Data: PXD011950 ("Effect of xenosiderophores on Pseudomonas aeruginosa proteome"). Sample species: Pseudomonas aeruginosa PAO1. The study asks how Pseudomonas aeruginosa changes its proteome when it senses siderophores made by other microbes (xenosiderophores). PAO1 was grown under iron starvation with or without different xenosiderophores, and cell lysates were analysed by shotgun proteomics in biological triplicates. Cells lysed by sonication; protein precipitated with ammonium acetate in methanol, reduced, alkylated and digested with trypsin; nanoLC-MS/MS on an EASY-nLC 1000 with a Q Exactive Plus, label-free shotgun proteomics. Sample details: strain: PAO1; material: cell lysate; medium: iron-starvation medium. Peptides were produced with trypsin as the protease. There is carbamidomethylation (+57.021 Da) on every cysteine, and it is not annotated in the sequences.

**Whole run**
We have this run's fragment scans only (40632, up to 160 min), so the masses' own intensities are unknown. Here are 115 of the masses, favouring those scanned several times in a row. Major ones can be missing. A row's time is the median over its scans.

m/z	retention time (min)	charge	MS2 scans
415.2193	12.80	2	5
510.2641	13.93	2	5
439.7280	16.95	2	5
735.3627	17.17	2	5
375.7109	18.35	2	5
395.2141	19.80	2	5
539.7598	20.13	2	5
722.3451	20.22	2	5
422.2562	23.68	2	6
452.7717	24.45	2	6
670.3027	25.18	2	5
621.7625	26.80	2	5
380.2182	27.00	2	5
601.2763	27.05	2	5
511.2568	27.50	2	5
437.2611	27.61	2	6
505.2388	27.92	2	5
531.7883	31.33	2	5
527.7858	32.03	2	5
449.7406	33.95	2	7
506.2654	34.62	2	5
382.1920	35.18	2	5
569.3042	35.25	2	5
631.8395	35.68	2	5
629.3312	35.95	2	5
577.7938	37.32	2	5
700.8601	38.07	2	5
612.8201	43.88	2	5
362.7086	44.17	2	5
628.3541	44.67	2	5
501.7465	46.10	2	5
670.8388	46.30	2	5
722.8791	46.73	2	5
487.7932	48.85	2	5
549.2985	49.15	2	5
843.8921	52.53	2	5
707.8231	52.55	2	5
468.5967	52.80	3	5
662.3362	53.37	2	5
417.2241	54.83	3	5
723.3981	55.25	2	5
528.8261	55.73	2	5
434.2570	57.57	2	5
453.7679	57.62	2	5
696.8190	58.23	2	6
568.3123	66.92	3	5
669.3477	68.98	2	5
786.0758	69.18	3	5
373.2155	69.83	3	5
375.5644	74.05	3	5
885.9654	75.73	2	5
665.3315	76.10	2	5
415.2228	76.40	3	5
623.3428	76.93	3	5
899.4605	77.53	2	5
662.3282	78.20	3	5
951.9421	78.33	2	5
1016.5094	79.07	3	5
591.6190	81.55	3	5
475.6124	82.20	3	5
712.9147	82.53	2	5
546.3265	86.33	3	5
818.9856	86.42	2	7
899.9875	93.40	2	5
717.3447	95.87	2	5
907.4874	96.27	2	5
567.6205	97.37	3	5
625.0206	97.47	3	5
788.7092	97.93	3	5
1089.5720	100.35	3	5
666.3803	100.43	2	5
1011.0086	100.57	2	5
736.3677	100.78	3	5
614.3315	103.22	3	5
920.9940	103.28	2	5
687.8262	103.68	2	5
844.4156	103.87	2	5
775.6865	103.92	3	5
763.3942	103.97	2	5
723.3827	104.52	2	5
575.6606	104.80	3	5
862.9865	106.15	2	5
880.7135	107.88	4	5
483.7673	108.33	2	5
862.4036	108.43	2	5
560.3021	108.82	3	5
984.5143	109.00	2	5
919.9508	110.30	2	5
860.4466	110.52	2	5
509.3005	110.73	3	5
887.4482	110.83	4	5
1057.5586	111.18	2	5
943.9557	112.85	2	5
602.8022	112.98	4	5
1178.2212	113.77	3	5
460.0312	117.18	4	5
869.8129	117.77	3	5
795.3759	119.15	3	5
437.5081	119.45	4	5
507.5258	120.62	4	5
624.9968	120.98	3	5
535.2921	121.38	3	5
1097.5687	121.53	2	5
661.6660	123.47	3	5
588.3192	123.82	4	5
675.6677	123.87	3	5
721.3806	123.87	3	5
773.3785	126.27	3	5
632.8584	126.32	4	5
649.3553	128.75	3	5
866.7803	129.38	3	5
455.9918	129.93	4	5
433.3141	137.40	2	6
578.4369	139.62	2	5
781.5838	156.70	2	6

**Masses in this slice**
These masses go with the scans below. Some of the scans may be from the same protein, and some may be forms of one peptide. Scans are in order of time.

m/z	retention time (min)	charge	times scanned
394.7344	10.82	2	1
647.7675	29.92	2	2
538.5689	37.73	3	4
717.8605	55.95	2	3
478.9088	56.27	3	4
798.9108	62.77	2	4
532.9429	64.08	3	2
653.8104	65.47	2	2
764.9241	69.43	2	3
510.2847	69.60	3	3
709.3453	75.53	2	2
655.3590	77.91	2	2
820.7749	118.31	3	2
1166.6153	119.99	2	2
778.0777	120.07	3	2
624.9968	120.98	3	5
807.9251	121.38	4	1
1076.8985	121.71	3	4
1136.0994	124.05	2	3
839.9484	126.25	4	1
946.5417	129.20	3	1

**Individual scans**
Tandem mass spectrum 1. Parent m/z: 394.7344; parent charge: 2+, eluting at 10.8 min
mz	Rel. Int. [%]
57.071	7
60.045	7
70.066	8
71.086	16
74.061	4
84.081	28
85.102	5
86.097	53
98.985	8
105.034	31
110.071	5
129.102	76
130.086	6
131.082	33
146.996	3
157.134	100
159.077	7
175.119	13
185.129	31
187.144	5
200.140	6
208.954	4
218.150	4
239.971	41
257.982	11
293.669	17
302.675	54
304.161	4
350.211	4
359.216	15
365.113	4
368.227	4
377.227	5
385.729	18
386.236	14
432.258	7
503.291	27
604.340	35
Proposed sequence: ALTAKER - 99%
Fragment annotation: 175.119 y1, 304.161 y2, 432.258 y3, 503.291 y4, 604.340 y5, 302.675 y5++, 359.216 y6++, 185.129 b2, 293.669 y5-H2O++, 350.211 y6-H2O++, 157.134 a2, 385.729 precursor-H2O++, 200.140 internal AK, 74.061 immonium T, 84.081 immonium K-NH3, 86.097 immonium L/I

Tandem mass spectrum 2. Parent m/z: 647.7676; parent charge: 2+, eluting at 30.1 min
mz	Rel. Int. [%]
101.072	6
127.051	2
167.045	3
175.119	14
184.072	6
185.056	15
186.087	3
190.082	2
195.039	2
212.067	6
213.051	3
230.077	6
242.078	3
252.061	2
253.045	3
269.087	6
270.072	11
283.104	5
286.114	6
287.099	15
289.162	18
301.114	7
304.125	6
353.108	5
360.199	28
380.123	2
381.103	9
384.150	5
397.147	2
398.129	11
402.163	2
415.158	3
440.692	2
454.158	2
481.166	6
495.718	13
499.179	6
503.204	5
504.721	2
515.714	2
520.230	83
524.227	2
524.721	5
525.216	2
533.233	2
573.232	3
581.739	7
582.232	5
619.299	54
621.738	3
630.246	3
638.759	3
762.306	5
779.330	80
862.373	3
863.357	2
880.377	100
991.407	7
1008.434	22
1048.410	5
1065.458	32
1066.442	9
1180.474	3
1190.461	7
Proposed sequence: NN[Deamidated]GQTCVCANR - 95%
Fragment annotation: 175.119 y1, 289.162 y2, 360.199 y3, 520.230 y4, 619.299 y5, 779.330 y6, 880.377 y7, 440.692 y7++, 1008.434 y8, 504.721 y8++, 1065.458 y9, 533.233 y9++, 1180.474 y10, 230.077 b2, 287.099 b3, 415.158 b4, 503.204 y4-NH3, 762.306 y6-NH3, 862.373 y7-H2O, 863.357 y7-NH3, 991.407 y8-NH3, 495.718 y8-H2O++, 524.227 y9-H2O++, 524.721 y9-NH3++, 581.739 y10-H2O++, 582.232 y10-NH3++, 212.067 b2-H2O, 213.051 b2-NH3, 269.087 b3-H2O, 270.072 b3-NH3, 397.147 b4-H2O, 398.129 b4-NH3, 499.179 b5-NH3, 638.759 precursor-H2O++, 186.087 internal GQ, 301.114 internal N[Deamidated]GQ, 402.163 internal N[Deamidated]GQT, 101.072 immonium Q

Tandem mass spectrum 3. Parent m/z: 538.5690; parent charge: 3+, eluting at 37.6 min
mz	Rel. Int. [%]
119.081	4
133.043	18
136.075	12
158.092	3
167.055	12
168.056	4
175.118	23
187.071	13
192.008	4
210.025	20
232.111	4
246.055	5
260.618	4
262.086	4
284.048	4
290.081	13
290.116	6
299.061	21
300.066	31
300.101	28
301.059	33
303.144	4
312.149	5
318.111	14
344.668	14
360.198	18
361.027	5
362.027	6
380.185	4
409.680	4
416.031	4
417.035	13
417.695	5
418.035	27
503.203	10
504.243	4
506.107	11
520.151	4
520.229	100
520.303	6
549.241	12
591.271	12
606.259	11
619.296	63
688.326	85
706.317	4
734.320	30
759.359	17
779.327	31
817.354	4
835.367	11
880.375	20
Against scan 2, the neutral mass is about 319.16 Da heavier. Recurring here: that scan's y1, y3, y4, y5, y6 and y7. Shifted by that mass: scan 2's b2 to 549.241 (b4 here), b3 to 606.259 (b5 here), b4 to 734.320 (b6 here).
Proposed sequence: YRNN[Deamidated]GQTCVCANR - 85%; alternatively YRN[Deamidated]NGQTCVCANR - 15%
Fragment annotation, assuming the first: 175.118 y1, 360.198 y3, 520.229 y4, 260.618 y4++, 619.296 y5, 779.327 y6, 880.375 y7, 549.241 b4, 606.259 b5, 734.320 b6, 835.367 b7, 158.092 y1-NH3, 503.203 y4-NH3, 303.144 b2-NH3, 817.354 b7-H2O, 262.086 internal TC, 133.043 immonium C(cam), 136.075 immonium Y

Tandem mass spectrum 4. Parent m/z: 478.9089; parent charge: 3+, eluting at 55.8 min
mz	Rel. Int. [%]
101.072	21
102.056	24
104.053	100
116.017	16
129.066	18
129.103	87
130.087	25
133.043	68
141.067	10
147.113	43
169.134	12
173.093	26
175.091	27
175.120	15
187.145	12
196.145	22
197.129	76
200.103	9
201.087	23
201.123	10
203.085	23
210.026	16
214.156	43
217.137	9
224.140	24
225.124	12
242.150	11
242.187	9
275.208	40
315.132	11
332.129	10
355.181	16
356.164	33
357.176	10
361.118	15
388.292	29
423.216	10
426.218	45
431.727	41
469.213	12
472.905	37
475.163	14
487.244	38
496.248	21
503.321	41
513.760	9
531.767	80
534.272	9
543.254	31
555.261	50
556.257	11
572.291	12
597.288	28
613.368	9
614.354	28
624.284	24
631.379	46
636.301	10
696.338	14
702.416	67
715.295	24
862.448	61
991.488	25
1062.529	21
Proposed sequence: QLMAECAQDIKK - 99%
Fragment annotation: 147.113 y1, 275.208 y2, 388.292 y3, 503.321 y4, 631.379 y5, 702.416 y6, 862.448 y7, 431.727 y7++, 991.488 y8, 496.248 y8++, 1062.529 y9, 531.767 y9++, 597.288 y10++, 242.150 b2, 129.103 y1-H2O, 130.087 y1-NH3, 613.368 y5-H2O, 614.354 y5-NH3, 423.216 y7-NH3++, 487.244 y8-H2O++, 224.140 b2-H2O, 225.124 b2-NH3, 355.181 b3-H2O, 356.164 b3-NH3, 426.218 b4-H2O, 555.261 b5-H2O, 715.295 b6-H2O, 101.072 a1, 214.156 a2, 472.905 precursor-H2O+++, 173.093 internal AE-CO, 175.091 internal MA-CO, 200.103 internal AQ, 201.087 internal AE, 203.085 internal MA, 242.187 internal IK, 315.132 internal AQD, 332.129 internal MAE, 357.176 internal QDI, 361.118 internal AEC, 475.163 internal CAQD, 102.056 immonium E, 104.053 immonium M, 133.043 immonium C(cam)

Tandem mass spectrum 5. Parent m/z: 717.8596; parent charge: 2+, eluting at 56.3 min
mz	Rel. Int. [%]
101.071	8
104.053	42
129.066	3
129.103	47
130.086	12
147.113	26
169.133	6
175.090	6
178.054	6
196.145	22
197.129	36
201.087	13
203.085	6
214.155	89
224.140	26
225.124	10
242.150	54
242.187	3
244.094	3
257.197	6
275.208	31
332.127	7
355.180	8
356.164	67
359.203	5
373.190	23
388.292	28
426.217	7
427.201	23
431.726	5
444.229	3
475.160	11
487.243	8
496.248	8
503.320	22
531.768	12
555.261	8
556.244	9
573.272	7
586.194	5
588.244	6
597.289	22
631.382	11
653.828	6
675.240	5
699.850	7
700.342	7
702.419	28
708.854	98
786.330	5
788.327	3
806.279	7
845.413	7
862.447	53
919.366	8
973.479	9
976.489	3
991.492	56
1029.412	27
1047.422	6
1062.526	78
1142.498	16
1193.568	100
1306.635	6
The same neutral mass as scan 4, in a different charge state. Recurring here: scan 4's y6, y7, y7++, y8, y8++, y9, y9++ and y10++.
Proposed sequence: QLMAECAQDIKK - 99%
Fragment annotation: 147.113 y1, 275.208 y2, 388.292 y3, 503.320 y4, 631.382 y5, 702.419 y6, 862.447 y7, 431.726 y7++, 991.492 y8, 496.248 y8++, 1062.526 y9, 531.768 y9++, 1193.568 y10, 597.289 y10++, 653.828 y11++, 242.150 b2, 373.190 b3, 444.229 b4, 573.272 b5, 1047.422 b9, 129.103 y1-H2O, 130.086 y1-NH3, 257.197 y2-H2O, 845.413 y7-NH3, 973.479 y8-H2O, 487.243 y8-H2O++, 224.140 b2-H2O, 225.124 b2-NH3, 355.180 b3-H2O, 356.164 b3-NH3, 426.217 b4-H2O, 427.201 b4-NH3, 555.261 b5-H2O, 556.244 b5-NH3, 786.330 b7-H2O, 1029.412 b9-H2O, 1142.498 b10-H2O, 101.071 a1, 214.155 a2, 708.854 precursor-H2O++, 175.090 internal MA-CO, 201.087 internal AE, 203.085 internal MA, 242.187 internal IK, 244.094 internal QD, 332.127 internal MAE, 475.160 internal CAQD, 104.053 immonium M

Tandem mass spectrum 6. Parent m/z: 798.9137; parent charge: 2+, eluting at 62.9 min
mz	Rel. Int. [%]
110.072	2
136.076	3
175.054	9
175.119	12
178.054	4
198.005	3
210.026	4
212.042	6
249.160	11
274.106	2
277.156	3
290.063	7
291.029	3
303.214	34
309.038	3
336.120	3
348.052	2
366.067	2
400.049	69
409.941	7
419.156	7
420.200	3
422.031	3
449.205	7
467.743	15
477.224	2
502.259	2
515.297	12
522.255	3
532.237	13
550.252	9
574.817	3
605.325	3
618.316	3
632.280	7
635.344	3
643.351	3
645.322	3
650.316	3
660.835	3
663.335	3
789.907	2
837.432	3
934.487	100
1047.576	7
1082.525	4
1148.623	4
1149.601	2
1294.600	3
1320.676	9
Proposed sequence: IYGDTIPGHQPDKR - 99%
Fragment annotation: 175.119 y1, 303.214 y2, 515.297 y4, 643.351 y5, 837.432 y7, 934.487 y8, 467.743 y8++, 1047.576 y9, 1148.623 y10, 574.817 y10++, 1320.676 y12, 660.835 y12++, 277.156 b2, 449.205 b4, 550.252 b5, 663.335 b6, 1082.525 b10, 1294.600 b12, 532.237 b5-H2O, 645.322 b6-H2O, 249.160 a2, 522.255 a5, 635.344 a6, 789.907 precursor-H2O++, 274.106 internal GDT, 336.120 internal YGD, 420.200 internal PGHQ, 632.280 internal PGHQPD, 110.072 immonium H, 136.076 immonium Y

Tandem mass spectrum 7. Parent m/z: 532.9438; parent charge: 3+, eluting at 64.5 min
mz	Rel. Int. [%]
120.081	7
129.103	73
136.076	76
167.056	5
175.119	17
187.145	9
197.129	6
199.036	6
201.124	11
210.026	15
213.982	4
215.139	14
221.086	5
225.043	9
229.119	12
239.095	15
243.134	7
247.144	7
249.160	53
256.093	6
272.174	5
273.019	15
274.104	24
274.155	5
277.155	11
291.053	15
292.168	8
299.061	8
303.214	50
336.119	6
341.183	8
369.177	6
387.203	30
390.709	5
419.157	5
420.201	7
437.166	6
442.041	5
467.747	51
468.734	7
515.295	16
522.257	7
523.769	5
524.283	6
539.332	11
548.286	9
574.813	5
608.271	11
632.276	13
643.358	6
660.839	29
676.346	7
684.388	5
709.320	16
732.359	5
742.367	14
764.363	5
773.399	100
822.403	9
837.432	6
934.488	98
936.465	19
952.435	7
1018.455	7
The same neutral mass as scan 6, in a different charge state, but 2 min later. Recurring here: scan 6's y2, y4, y5, y7, y8, y8++, y10++ and y12++.
Proposed sequence: IYGDTIPGHQPDKR - 99%
Fragment annotation: 175.119 y1, 303.214 y2, 515.295 y4, 643.358 y5, 390.709 y6++, 837.432 y7, 934.488 y8, 467.747 y8++, 574.813 y10++, 660.839 y12++, 742.367 y13++, 277.155 b2, 936.465 b9-H2O, 468.734 b9-H2O++, 249.160 a2, 187.145 internal TI-CO, 197.129 internal TI-H2O, 215.139 internal TI, 256.093 internal GDT-H2O, 274.104 internal GDT, 336.119 internal YGD, 341.183 internal PDK, 420.201 internal PGHQ, 437.166 internal YGDT, 632.276 internal PGHQPD, 136.076 immonium Y

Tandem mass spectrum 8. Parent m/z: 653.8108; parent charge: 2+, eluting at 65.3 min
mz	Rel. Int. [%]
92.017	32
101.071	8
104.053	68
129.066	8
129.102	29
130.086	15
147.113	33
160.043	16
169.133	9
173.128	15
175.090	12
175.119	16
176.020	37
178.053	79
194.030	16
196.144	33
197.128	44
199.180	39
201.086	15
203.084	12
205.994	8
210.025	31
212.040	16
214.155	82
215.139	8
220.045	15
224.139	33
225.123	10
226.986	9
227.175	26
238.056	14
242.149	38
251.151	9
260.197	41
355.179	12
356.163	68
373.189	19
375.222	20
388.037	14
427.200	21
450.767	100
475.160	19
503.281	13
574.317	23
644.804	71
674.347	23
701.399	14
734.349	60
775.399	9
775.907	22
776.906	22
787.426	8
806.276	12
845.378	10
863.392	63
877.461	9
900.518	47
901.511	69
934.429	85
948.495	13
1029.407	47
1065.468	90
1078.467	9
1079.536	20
Against scan 5, the neutral mass is about 128.10 Da lighter. The peaks in common include that scan's b2, b3 and y1. Shifted by that mass: that scan's y3 to 260.197 (y2 here), y4 to 375.222 (y3 here), y5 to 503.281 (y4 here), y6 to 574.317 (y5 here), y7 to 734.349 (y6 here).
Proposed sequence: QLMAECAQDIK - 99%
Fragment annotation: 147.113 y1, 260.197 y2, 375.222 y3, 503.281 y4, 574.317 y5, 734.349 y6, 863.392 y7, 934.429 y8, 1065.468 y9, 242.149 b2, 373.189 b3, 129.102 y1-H2O, 130.086 y1-NH3, 845.378 y7-H2O, 224.139 b2-H2O, 225.123 b2-NH3, 355.179 b3-H2O, 356.163 b3-NH3, 427.200 b4-NH3, 1029.407 b9-H2O, 101.071 a1, 214.155 a2, 644.804 precursor-H2O++, 175.090 internal MA-CO, 201.086 internal AE, 203.084 internal MA, 475.160 internal CAQD, 104.053 immonium M

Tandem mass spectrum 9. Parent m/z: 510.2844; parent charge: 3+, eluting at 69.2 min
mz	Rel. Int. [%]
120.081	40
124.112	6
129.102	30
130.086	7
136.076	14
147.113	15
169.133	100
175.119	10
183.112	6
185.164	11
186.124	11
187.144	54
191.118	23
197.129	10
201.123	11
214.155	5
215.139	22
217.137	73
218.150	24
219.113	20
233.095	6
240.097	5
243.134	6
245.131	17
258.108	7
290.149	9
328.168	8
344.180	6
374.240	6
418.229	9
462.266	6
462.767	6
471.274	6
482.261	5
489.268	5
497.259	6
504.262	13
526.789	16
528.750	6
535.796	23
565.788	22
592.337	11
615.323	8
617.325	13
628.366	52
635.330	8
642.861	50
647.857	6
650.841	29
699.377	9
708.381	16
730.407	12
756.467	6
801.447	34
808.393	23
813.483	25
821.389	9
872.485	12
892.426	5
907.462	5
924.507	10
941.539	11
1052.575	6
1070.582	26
Proposed sequence: LMTIEQGKPLAEAK - 99%
Fragment annotation: 147.113 y1, 218.150 y2, 418.229 y4, 628.366 y6, 756.467 y7, 813.483 y8, 941.539 y9, 471.274 y9++, 1070.582 y10, 535.796 y10++, 592.337 y11++, 642.861 y12++, 708.381 y13++, 245.131 b2, 129.102 y1-H2O, 130.086 y1-NH3, 201.123 y2-NH3, 924.507 y9-NH3, 462.266 y9-H2O++, 1052.575 y10-H2O, 526.789 y10-H2O++, 699.377 y13-H2O++, 328.168 b3-H2O, 217.137 a2, 186.124 internal GK, 187.144 internal TI-CO, 197.129 internal TI-H2O, 215.139 internal TI, 233.095 internal MT, 240.097 internal EQ-H2O, 243.134 internal IE, 258.108 internal EQ, 344.180 internal TIE, 482.261 internal PLAEA, 462.767 y9-H2O++ M+1
Another precursor seems to contribute: FAALQDAGVK/2 at m/z 510.28, with 219.113 b2, 290.149 b3, 374.240 y4, 489.268 y5, 617.325 y6, 730.407 y7, 801.447 y8, 872.485 y9

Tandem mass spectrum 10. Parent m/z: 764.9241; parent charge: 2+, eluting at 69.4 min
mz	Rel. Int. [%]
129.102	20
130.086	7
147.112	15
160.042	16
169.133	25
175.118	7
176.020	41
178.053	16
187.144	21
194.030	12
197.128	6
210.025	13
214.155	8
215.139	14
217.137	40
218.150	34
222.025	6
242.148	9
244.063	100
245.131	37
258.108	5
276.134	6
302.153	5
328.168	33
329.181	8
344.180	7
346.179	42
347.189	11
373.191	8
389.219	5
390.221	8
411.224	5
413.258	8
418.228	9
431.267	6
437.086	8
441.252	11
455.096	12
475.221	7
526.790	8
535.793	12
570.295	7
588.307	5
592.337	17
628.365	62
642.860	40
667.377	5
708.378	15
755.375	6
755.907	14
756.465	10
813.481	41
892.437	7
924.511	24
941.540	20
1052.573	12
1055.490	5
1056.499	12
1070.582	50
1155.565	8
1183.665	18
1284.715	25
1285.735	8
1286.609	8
The same neutral mass as scan 9, in a different charge state and at about the same time. Shared peaks include scan 9's y7, y8, y9, y10, y10++, y11++, y12++ and y13++.
Proposed sequence: LMTIEQGKPLAEAK - 99%
Fragment annotation: 147.112 y1, 218.150 y2, 347.189 y3, 418.228 y4, 628.365 y6, 756.465 y7, 813.481 y8, 941.540 y9, 1070.582 y10, 535.793 y10++, 1183.665 y11, 592.337 y11++, 1284.715 y12, 642.860 y12++, 708.378 y13++, 245.131 b2, 346.179 b3, 588.307 b5, 129.102 y1-H2O, 130.086 y1-NH3, 329.181 y3-H2O, 924.511 y9-NH3, 1052.573 y10-H2O, 526.790 y10-H2O++, 328.168 b3-H2O, 441.252 b4-H2O, 570.295 b5-H2O, 755.375 b7-H2O, 217.137 a2, 187.144 internal TI-CO, 197.128 internal TI-H2O, 215.139 internal TI, 258.108 internal EQ, 344.180 internal TIE, 411.224 internal PLAE, 475.221 internal MTIE

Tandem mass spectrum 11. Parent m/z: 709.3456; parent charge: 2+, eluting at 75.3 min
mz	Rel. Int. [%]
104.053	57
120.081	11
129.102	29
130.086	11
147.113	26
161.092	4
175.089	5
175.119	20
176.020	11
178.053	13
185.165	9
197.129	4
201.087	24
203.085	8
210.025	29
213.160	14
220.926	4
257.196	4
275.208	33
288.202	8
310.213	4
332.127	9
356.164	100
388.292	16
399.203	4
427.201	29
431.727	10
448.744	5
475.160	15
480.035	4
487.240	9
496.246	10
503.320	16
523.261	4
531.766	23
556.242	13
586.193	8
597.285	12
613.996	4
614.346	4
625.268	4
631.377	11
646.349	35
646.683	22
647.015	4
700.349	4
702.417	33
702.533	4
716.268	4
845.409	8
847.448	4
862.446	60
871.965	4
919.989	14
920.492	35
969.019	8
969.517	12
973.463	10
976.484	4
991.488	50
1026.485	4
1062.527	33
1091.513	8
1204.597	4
Against scan 5, this peptide measures about 17.03 Da lighter. The peaks in common include scan 5's y6, y7, y7++, y8, y8++, y9, y9++ and y10++. Moved by the same mass: that scan's b3 to 356.164, b4 to 427.201, b5 to 556.242.
Proposed sequence: [Gln->pyro-Glu]-QLMAECAQDIKK - 99%
Fragment annotation: 147.113 y1, 275.208 y2, 388.292 y3, 503.320 y4, 631.377 y5, 702.417 y6, 862.446 y7, 431.727 y7++, 991.488 y8, 496.246 y8++, 1062.527 y9, 531.766 y9++, 597.285 y10++, 356.164 b3, 427.201 b4, 556.242 b5, 716.268 b6, 129.102 y1-H2O, 130.086 y1-NH3, 257.196 y2-H2O, 614.346 y5-NH3, 487.240 y8-H2O++, 197.129 a2, 399.203 a4, 175.089 internal MA-CO, 201.087 internal AE, 203.085 internal MA, 332.127 internal MAE, 475.160 internal CAQD, 104.053 immonium M

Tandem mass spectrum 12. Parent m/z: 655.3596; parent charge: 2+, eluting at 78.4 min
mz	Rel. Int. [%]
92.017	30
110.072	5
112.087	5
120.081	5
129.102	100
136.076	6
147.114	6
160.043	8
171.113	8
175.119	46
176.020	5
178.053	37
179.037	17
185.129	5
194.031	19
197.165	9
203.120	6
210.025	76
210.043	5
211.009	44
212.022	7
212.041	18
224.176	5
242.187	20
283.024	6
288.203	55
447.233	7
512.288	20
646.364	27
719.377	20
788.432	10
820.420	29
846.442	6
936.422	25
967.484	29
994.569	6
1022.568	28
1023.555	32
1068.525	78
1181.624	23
Proposed sequence: KLTFTGSTEIGR - 99%
Fragment annotation: 175.119 y1, 719.377 y7, 820.420 y8, 967.484 y9, 1068.525 y10, 1181.624 y11, 242.187 b2, 224.176 b2-H2O, 646.364 precursor-H2O++, 112.087 immonium R-NH3, 120.081 immonium F

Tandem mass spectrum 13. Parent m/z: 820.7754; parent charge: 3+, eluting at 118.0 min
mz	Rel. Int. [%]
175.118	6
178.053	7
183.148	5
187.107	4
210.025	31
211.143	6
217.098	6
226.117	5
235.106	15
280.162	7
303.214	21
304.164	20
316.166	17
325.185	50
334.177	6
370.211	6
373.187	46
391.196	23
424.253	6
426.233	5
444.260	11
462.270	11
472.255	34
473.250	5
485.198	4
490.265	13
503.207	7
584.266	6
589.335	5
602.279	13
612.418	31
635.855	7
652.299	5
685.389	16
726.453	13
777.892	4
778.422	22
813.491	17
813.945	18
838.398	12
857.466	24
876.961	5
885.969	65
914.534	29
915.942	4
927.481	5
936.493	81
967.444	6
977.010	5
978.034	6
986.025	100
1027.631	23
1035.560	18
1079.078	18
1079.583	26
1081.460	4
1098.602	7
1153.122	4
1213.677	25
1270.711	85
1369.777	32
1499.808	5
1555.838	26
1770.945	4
Proposed sequence: GVFSVVTGSAGEVGGELTSNPIVRK - 99%
Fragment annotation: 303.214 y2, 612.418 y5, 726.453 y6, 813.491 y7, 914.534 y8, 1027.631 y9, 1213.677 y11, 1270.711 y12, 635.855 y12++, 1369.777 y13, 685.389 y13++, 1555.838 y15, 778.422 y15++, 813.945 y16++, 857.466 y17++, 1770.945 y18, 885.969 y18++, 936.493 y19++, 986.025 y20++, 1035.560 y21++, 1079.078 y22++, 304.164 b3, 391.196 b4, 490.265 b5, 589.335 b6, 876.961 y18-H2O++, 927.481 y19-H2O++, 977.010 y20-H2O++, 373.187 b4-H2O, 472.255 b5-H2O, 462.270 a5, 183.148 internal PI-CO, 187.107 internal SV, 211.143 internal PI, 217.098 internal FS-H2O, 235.106 internal FS, 316.166 internal VFS-H2O, 325.185 internal NPI, 334.177 internal VFS, 424.253 internal NPIV, 1079.583 y22++ M+1

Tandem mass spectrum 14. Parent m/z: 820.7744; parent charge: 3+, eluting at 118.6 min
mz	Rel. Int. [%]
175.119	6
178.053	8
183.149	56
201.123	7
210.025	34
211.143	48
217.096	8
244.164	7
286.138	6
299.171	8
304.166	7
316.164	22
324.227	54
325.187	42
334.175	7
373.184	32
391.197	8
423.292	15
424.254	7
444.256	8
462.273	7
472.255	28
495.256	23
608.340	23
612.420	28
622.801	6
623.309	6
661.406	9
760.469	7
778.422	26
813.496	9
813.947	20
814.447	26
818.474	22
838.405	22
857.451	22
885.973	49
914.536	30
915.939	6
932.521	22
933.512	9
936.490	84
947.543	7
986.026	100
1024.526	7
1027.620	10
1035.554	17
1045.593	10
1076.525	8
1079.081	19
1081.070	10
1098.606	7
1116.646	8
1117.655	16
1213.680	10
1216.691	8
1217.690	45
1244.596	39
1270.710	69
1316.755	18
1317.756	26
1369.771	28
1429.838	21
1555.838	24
The same precursor as scan 13. Recurring here: scan 13's y15++, y16++, y17++, y18++, y19++, y20++, y21++ and y22++.
Proposed sequence: GVFSVVTGSAGEVGGELTSNPIVRK - 99%
Fragment annotation: 612.420 y5, 813.496 y7, 914.536 y8, 1027.620 y9, 1213.680 y11, 1270.710 y12, 1369.771 y13, 1555.838 y15, 778.422 y15++, 813.947 y16++, 857.451 y17++, 885.973 y18++, 936.490 y19++, 986.026 y20++, 1035.554 y21++, 1079.081 y22++, 304.166 b3, 391.197 b4, 373.184 b4-H2O, 472.255 b5-H2O, 183.149 internal PI-CO, 201.123 internal VT, 211.143 internal PI, 286.138 internal GEV, 316.164 internal VFS-H2O, 325.187 internal NPI, 334.175 internal VFS, 424.254 internal NPIV, 814.447 y16++ M+1

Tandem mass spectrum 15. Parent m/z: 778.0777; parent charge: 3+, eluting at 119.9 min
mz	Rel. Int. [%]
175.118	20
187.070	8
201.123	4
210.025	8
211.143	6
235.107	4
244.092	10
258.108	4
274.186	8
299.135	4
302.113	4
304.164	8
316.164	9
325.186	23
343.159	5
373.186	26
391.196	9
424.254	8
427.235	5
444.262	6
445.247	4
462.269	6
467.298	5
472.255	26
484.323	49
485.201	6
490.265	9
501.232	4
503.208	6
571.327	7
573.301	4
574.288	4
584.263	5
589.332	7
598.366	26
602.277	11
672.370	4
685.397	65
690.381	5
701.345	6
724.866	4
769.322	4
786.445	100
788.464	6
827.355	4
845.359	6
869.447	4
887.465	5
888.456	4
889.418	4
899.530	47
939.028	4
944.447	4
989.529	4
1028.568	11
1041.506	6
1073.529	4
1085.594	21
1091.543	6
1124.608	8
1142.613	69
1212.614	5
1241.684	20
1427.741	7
Compared with scan 14, this peptide measures about 128.09 Da lighter. Shared peaks include scan 14's b3 and b4. Moved by the same mass: that scan's y5 to 484.323 (y4 here), y7 to 685.397 (y6 here), y8 to 786.445 (y7 here), y9 to 899.530 (y8 here), y11 to 1085.594 (y10 here).
Proposed sequence: GVFSVVTGSAGEVGGELTSNPIVR - 99%
Fragment annotation: 175.118 y1, 274.186 y2, 484.323 y4, 598.366 y5, 685.397 y6, 786.445 y7, 899.530 y8, 1028.568 y9, 1085.594 y10, 1142.613 y11, 1241.684 y12, 1427.741 y14, 304.164 b3, 391.196 b4, 490.265 b5, 589.332 b6, 690.381 b7, 1091.543 b12, 467.298 y4-NH3, 1124.608 y11-H2O, 373.186 b4-H2O, 472.255 b5-H2O, 571.327 b6-H2O, 672.370 b7-H2O, 887.465 b10-H2O, 1073.529 b12-H2O, 462.269 a5, 187.070 internal GE, 201.123 internal VT, 211.143 internal PI, 235.107 internal FS, 244.092 internal GGE, 258.108 internal AGE, 299.135 internal SNP, 325.186 internal NPI, 343.159 internal GEVG, 424.254 internal NPIV

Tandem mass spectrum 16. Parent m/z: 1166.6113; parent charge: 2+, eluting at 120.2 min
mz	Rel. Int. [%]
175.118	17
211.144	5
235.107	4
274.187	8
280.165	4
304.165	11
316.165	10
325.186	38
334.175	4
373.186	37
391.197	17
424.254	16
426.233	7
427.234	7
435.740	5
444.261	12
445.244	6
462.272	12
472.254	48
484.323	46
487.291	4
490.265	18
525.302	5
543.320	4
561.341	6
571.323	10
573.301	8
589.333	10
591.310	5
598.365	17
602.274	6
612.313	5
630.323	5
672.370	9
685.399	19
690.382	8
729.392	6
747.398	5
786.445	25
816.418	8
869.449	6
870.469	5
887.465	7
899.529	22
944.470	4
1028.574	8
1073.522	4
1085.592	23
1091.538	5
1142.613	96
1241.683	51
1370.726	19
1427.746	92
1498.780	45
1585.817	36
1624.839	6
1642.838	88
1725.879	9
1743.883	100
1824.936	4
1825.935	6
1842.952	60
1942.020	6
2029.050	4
The same neutral mass as scan 15, at another charge and at about the same time. The peaks in common include scan 15's y6, y7, y8, y9, y10, y11, y12 and y14.
Proposed sequence: GVFSVVTGSAGEVGGELTSNPIVR - 99%
Fragment annotation: 175.118 y1, 274.187 y2, 484.323 y4, 598.365 y5, 685.399 y6, 786.445 y7, 899.529 y8, 1028.574 y9, 1085.592 y10, 1142.613 y11, 1241.683 y12, 1370.726 y13, 1427.746 y14, 1498.780 y15, 1585.817 y16, 1642.838 y17, 1743.883 y18, 1842.952 y19, 1942.020 y20, 2029.050 y21, 304.165 b3, 391.197 b4, 490.265 b5, 589.333 b6, 690.382 b7, 747.398 b8, 1091.538 b12, 1624.839 y17-H2O, 1725.879 y18-H2O, 1824.936 y19-H2O, 1825.935 y19-NH3, 373.186 b4-H2O, 472.254 b5-H2O, 571.323 b6-H2O, 672.370 b7-H2O, 729.392 b8-H2O, 816.418 b9-H2O, 887.465 b10-H2O, 1073.522 b12-H2O, 462.272 a5, 561.341 a6, 211.144 internal PI, 235.107 internal FS, 316.165 internal VFS-H2O, 325.186 internal NPI, 334.175 internal VFS, 424.254 internal NPIV

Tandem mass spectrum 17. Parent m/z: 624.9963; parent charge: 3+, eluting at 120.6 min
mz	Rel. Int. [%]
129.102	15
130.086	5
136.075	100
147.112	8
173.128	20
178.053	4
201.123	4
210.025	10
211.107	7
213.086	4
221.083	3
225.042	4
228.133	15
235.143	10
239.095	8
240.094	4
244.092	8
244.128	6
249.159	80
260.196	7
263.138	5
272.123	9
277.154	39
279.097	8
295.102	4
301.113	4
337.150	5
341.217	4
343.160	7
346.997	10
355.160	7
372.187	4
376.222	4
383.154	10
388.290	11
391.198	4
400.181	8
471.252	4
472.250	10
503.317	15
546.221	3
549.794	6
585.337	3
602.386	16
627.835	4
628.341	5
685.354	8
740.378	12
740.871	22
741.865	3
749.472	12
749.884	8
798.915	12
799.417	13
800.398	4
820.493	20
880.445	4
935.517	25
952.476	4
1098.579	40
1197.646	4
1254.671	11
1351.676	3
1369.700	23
Proposed sequence: LYVQDGVYDAFVDKLK - 99%
Fragment annotation: 147.112 y1, 260.196 y2, 388.290 y3, 503.317 y4, 602.386 y5, 820.493 y7, 935.517 y8, 1098.579 y9, 549.794 y9++, 1197.646 y10, 1254.671 y11, 627.835 y11++, 1369.700 y12, 685.354 y12++, 798.915 y14++, 880.445 y15++, 277.154 b2, 376.222 b3, 129.102 y1-H2O, 130.086 y1-NH3, 1351.676 y12-H2O, 740.378 y13-H2O++, 740.871 y13-NH3++, 249.159 a2, 228.133 internal VQ, 235.143 internal YV-CO, 244.092 internal QD, 244.128 internal DK, 263.138 internal YV, 272.123 internal DGV, 279.097 internal YD, 301.113 internal QDG, 343.160 internal VQD, 391.198 internal YVQ, 400.181 internal VQDG, 136.075 immonium Y, 628.341 y11++ M+1, 799.417 y14++ M+1

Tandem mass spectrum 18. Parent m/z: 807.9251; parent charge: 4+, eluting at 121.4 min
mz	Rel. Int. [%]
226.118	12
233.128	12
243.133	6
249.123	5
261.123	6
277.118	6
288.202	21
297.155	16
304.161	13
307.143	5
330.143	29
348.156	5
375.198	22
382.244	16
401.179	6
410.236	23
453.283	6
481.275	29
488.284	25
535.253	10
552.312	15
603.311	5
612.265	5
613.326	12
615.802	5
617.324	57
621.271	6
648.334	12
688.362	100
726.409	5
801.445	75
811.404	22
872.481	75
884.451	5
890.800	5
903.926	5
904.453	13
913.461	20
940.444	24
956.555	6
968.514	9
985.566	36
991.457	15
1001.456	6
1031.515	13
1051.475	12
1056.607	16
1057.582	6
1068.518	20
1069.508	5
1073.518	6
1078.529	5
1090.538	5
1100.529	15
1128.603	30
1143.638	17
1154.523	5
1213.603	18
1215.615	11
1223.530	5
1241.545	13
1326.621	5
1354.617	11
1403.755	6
Proposed sequence: AGPALAAGCTMVLKPASQTPYSALALAELAER - 99%
Fragment annotation: 304.161 y2, 375.198 y3, 488.284 y4, 617.324 y5, 688.362 y6, 801.445 y7, 872.481 y8, 985.566 y9, 1056.607 y10, 1143.638 y11, 1403.755 y13, 226.118 b3, 297.155 b4, 410.236 b5, 481.275 b6, 552.312 b7, 1001.456 b11, 1100.529 b12, 1213.603 b13, 913.461 b19++, 1078.529 b22-NH3++, 382.244 a5, 453.283 a6, 233.128 internal PY-CO, 243.133 internal EL, 261.123 internal PY, 603.311 internal PYSALA
Another precursor seems to contribute: FEATRQEEYSLQEYLDLCK/3 at m/z 808.04, with 277.118 b2, 307.143 y2, 348.156 b3, 535.253 y4, 648.334 y5, 811.404 y6, 940.444 y7, 1241.545 b10, 1354.617 b11

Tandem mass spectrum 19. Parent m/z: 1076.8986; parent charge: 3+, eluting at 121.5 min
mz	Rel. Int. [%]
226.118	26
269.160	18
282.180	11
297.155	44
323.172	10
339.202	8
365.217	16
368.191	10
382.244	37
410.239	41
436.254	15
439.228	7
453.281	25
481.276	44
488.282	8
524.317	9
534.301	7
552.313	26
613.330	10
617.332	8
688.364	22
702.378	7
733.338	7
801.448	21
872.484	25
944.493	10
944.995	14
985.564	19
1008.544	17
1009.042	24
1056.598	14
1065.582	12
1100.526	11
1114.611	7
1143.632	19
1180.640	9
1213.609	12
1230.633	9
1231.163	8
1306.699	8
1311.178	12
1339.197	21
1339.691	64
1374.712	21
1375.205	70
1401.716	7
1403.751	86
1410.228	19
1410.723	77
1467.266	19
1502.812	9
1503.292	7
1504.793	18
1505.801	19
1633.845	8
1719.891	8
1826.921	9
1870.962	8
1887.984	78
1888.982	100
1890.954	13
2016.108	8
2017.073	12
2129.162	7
Same neutral mass as scan 18, in a different charge state and at about the same time. Shared peaks include that scan's y5, y6, y7, y8, y9, y10, y11 and y13.
Proposed sequence: AGPALAAGCTMVLKPASQTPYSALALAELAER - 99%
Fragment annotation: 488.282 y4, 617.332 y5, 688.364 y6, 801.448 y7, 872.484 y8, 985.564 y9, 1056.598 y10, 1143.632 y11, 1306.699 y12, 1403.751 y13, 702.378 y13++, 1504.793 y14, 1719.891 y16, 1887.984 y18, 944.493 y18++, 2016.108 y19, 1008.544 y19++, 2129.162 y20, 1114.611 y21++, 1339.197 y25++, 1374.712 y26++, 1410.228 y27++, 226.118 b3, 297.155 b4, 410.239 b5, 481.276 b6, 552.313 b7, 1100.526 b12, 1213.609 b13, 1870.962 y18-NH3, 1401.716 y27-NH3++, 534.301 b7-H2O, 269.160 a4, 382.244 a5, 453.281 a6, 524.317 a7, 282.180 internal PAL, 339.202 internal GPAL, 944.995 y18++ M+1, 1009.042 y19++ M+1, 1339.691 y25++ M+1, 1505.801 y14 M+1, 1888.982 y18 M+1

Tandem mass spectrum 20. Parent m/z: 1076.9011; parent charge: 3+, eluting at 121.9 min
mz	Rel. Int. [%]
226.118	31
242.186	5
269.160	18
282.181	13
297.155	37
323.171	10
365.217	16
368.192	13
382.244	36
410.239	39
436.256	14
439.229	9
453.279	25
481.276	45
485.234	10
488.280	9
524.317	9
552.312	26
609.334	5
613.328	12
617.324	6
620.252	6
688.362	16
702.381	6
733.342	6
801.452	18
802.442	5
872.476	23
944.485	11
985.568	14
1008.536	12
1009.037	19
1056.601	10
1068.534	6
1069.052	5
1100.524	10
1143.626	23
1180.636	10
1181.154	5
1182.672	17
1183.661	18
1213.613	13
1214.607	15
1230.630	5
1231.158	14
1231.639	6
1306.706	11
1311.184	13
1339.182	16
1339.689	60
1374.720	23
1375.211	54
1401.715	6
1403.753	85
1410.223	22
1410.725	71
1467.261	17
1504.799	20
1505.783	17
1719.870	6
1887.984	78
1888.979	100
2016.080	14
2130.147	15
Same precursor as scan 19 and at about the same time. The peaks in common include scan 19's y16, y18, y18++, y19, y19++, y25++, y26++ and y27++.
Proposed sequence: AGPALAAGCTMVLKPASQTPYSALALAELAER - 99%
Fragment annotation: 488.280 y4, 617.324 y5, 688.362 y6, 801.452 y7, 872.476 y8, 985.568 y9, 1056.601 y10, 1143.626 y11, 1306.706 y12, 1403.753 y13, 702.381 y13++, 1504.799 y14, 1719.870 y16, 1887.984 y18, 944.485 y18++, 2016.080 y19, 1008.536 y19++, 1339.182 y25++, 1374.720 y26++, 1410.223 y27++, 226.118 b3, 297.155 b4, 410.239 b5, 481.276 b6, 552.312 b7, 609.334 b8, 1100.524 b12, 1213.613 b13, 1214.607 b25++, 1401.715 y27-NH3++, 269.160 a4, 382.244 a5, 453.279 a6, 524.317 a7, 242.186 internal LK, 282.181 internal PAL, 485.234 internal PASQT, 1009.037 y19++ M+1, 1375.211 y26++ M+1, 1410.725 y27++ M+1, 1888.979 y18 M+1

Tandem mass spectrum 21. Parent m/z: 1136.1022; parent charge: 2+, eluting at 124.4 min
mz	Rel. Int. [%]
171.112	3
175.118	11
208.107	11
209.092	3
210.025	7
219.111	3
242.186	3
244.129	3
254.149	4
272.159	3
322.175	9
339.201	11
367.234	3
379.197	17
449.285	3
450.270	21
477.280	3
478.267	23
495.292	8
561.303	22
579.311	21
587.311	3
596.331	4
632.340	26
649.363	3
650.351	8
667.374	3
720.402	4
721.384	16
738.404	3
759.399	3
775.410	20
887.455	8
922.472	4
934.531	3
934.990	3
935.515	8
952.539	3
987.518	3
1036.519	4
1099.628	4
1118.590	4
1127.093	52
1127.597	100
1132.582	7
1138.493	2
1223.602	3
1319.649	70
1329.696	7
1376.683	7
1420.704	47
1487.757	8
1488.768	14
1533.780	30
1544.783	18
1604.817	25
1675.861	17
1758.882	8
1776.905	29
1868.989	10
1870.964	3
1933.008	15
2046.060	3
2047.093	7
Proposed sequence: QPIGVTAAITPWNFPSAMITR - 99%
Fragment annotation: 175.118 y1, 775.410 y7, 922.472 y8, 1036.519 y9, 1319.649 y11, 1420.704 y12, 1533.780 y13, 1604.817 y14, 1675.861 y15, 1776.905 y16, 1933.008 y18, 2046.060 y19, 339.201 b3, 495.292 b5, 596.331 b6, 667.374 b7, 738.404 b8, 952.539 b10, 1758.882 y16-H2O, 208.107 b2-H2O, 209.092 b2-NH3, 322.175 b3-NH3, 379.197 b4-NH3, 477.280 b5-H2O, 478.267 b5-NH3, 579.311 b6-NH3, 649.363 b7-H2O, 650.351 b7-NH3, 720.402 b8-H2O, 721.384 b8-NH3, 934.531 b10-H2O, 935.515 b10-NH3, 1127.093 precursor-H2O++, 1127.597 precursor-NH3++, 171.112 internal IG, 244.129 internal TAA, 254.149 internal VTA-H2O, 272.159 internal VTA, 367.234 internal PIGV

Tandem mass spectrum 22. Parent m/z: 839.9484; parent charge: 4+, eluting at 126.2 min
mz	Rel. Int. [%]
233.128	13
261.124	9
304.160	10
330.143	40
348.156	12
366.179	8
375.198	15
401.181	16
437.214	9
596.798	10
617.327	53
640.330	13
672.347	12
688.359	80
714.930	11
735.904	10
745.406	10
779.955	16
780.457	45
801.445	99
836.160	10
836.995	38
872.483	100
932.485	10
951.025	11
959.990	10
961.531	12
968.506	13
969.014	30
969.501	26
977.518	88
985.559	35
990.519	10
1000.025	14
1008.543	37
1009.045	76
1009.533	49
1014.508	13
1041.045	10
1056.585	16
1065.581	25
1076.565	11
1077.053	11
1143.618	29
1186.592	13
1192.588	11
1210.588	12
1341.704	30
Compared with scan 20, this peptide measures about 128.08 Da heavier. The peaks in common include that scan's y5, y6, y7, y8, y9, y10, y11 and y19++. Shifted by that mass: that scan's b13 to 1341.704 (b14 here).
Proposed sequence: KAGPALAAGCTMVLKPASQTPYSALALAELAER - 90%
Fragment annotation: 304.160 y2, 375.198 y3, 617.327 y5, 688.359 y6, 801.445 y7, 872.483 y8, 985.559 y9, 1056.585 y10, 1143.618 y11, 1008.543 y19++, 1341.704 b14, 977.518 b20++, 1186.592 b24++, 1000.025 y19-NH3++, 1210.588 b13-H2O, 968.506 b20-H2O++, 969.014 b20-NH3++, 233.128 internal PY-CO, 261.124 internal PY, 330.143 internal PYS-H2O, 348.156 internal PYS, 1009.045 y19++ M+1

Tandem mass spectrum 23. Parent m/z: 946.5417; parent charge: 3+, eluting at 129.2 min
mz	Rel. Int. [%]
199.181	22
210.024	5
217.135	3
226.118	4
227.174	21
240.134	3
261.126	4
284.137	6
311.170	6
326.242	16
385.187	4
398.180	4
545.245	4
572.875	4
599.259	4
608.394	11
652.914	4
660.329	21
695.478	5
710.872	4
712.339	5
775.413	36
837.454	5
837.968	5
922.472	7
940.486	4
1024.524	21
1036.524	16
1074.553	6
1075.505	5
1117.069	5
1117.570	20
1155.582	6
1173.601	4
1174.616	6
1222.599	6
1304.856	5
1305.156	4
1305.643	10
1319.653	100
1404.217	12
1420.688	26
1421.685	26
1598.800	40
Against scan 21, this peptide measures about 566.41 Da heavier. The peaks in common include scan 21's y7, y8, y9, y11 and y12.
Proposed sequence: IIVIKQPIGVTAAITPWNFPSAMITR - 90%
Fragment annotation: 775.413 y7, 922.472 y8, 1036.524 y9, 1222.599 y10, 1319.653 y11, 660.329 y11++, 1420.688 y12, 227.174 b2, 326.242 b3, 695.478 b6, 652.914 b13++, 572.875 b11-H2O++, 608.394 b12-H2O++, 199.181 a2, 226.118 internal QP, 284.137 internal PW, 385.187 internal TPW, 398.180 internal PWN, 545.245 internal PWNF, 1421.685 y12 M+1

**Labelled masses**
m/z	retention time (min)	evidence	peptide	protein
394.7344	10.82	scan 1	ALTAKER	davD
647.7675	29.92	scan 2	NN[Deamidated]GQTCVCANR	davD
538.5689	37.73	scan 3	YRNN[Deamidated]GQTCVCANR (site uncertain)	davD
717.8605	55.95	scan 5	QLMAECAQDIKK	davD
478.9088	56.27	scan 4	QLMAECAQDIKK	davD
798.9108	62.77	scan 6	IYGDTIPGHQPDKR	davD
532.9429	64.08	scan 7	IYGDTIPGHQPDKR	davD
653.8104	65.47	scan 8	QLMAECAQDIK	davD
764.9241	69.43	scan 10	LMTIEQGKPLAEAK	davD
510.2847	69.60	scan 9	LMTIEQGKPLAEAK	davD
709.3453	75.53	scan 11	[Gln->pyro-Glu]-QLMAECAQDIKK	davD
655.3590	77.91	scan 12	KLTFTGSTEIGR	davD
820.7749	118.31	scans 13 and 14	GVFSVVTGSAGEVGGELTSNPIVRK	davD
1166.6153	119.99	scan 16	GVFSVVTGSAGEVGGELTSNPIVR	davD
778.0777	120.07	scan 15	GVFSVVTGSAGEVGGELTSNPIVR	davD
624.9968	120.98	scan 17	LYVQDGVYDAFVDKLK	davD
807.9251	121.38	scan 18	AGPALAAGCTMVLKPASQTPYSALALAELAER	davD
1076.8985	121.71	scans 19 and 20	AGPALAAGCTMVLKPASQTPYSALALAELAER	davD
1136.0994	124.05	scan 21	QPIGVTAAITPWNFPSAMITR	davD
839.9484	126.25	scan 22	KAGPALAAGCTMVLKPASQTPYSALALAELAER	davD
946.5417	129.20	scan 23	IIVIKQPIGVTAAITPWNFPSAMITR	davD

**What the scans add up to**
- Scans 1, 2, 3, 4, 5, 6, 7, 8, 9, 10, 11, 12, 13, 14, 15, 16, 17, 18, 19, 20, 21, 22 and 23: 15 peptides of Glutarate-semialdehyde dehydrogenase (davD, Q9I6M5). These scans cover residues 66-72, 93-106, 126-198, 204-251 and 282-310 of its 483 residues.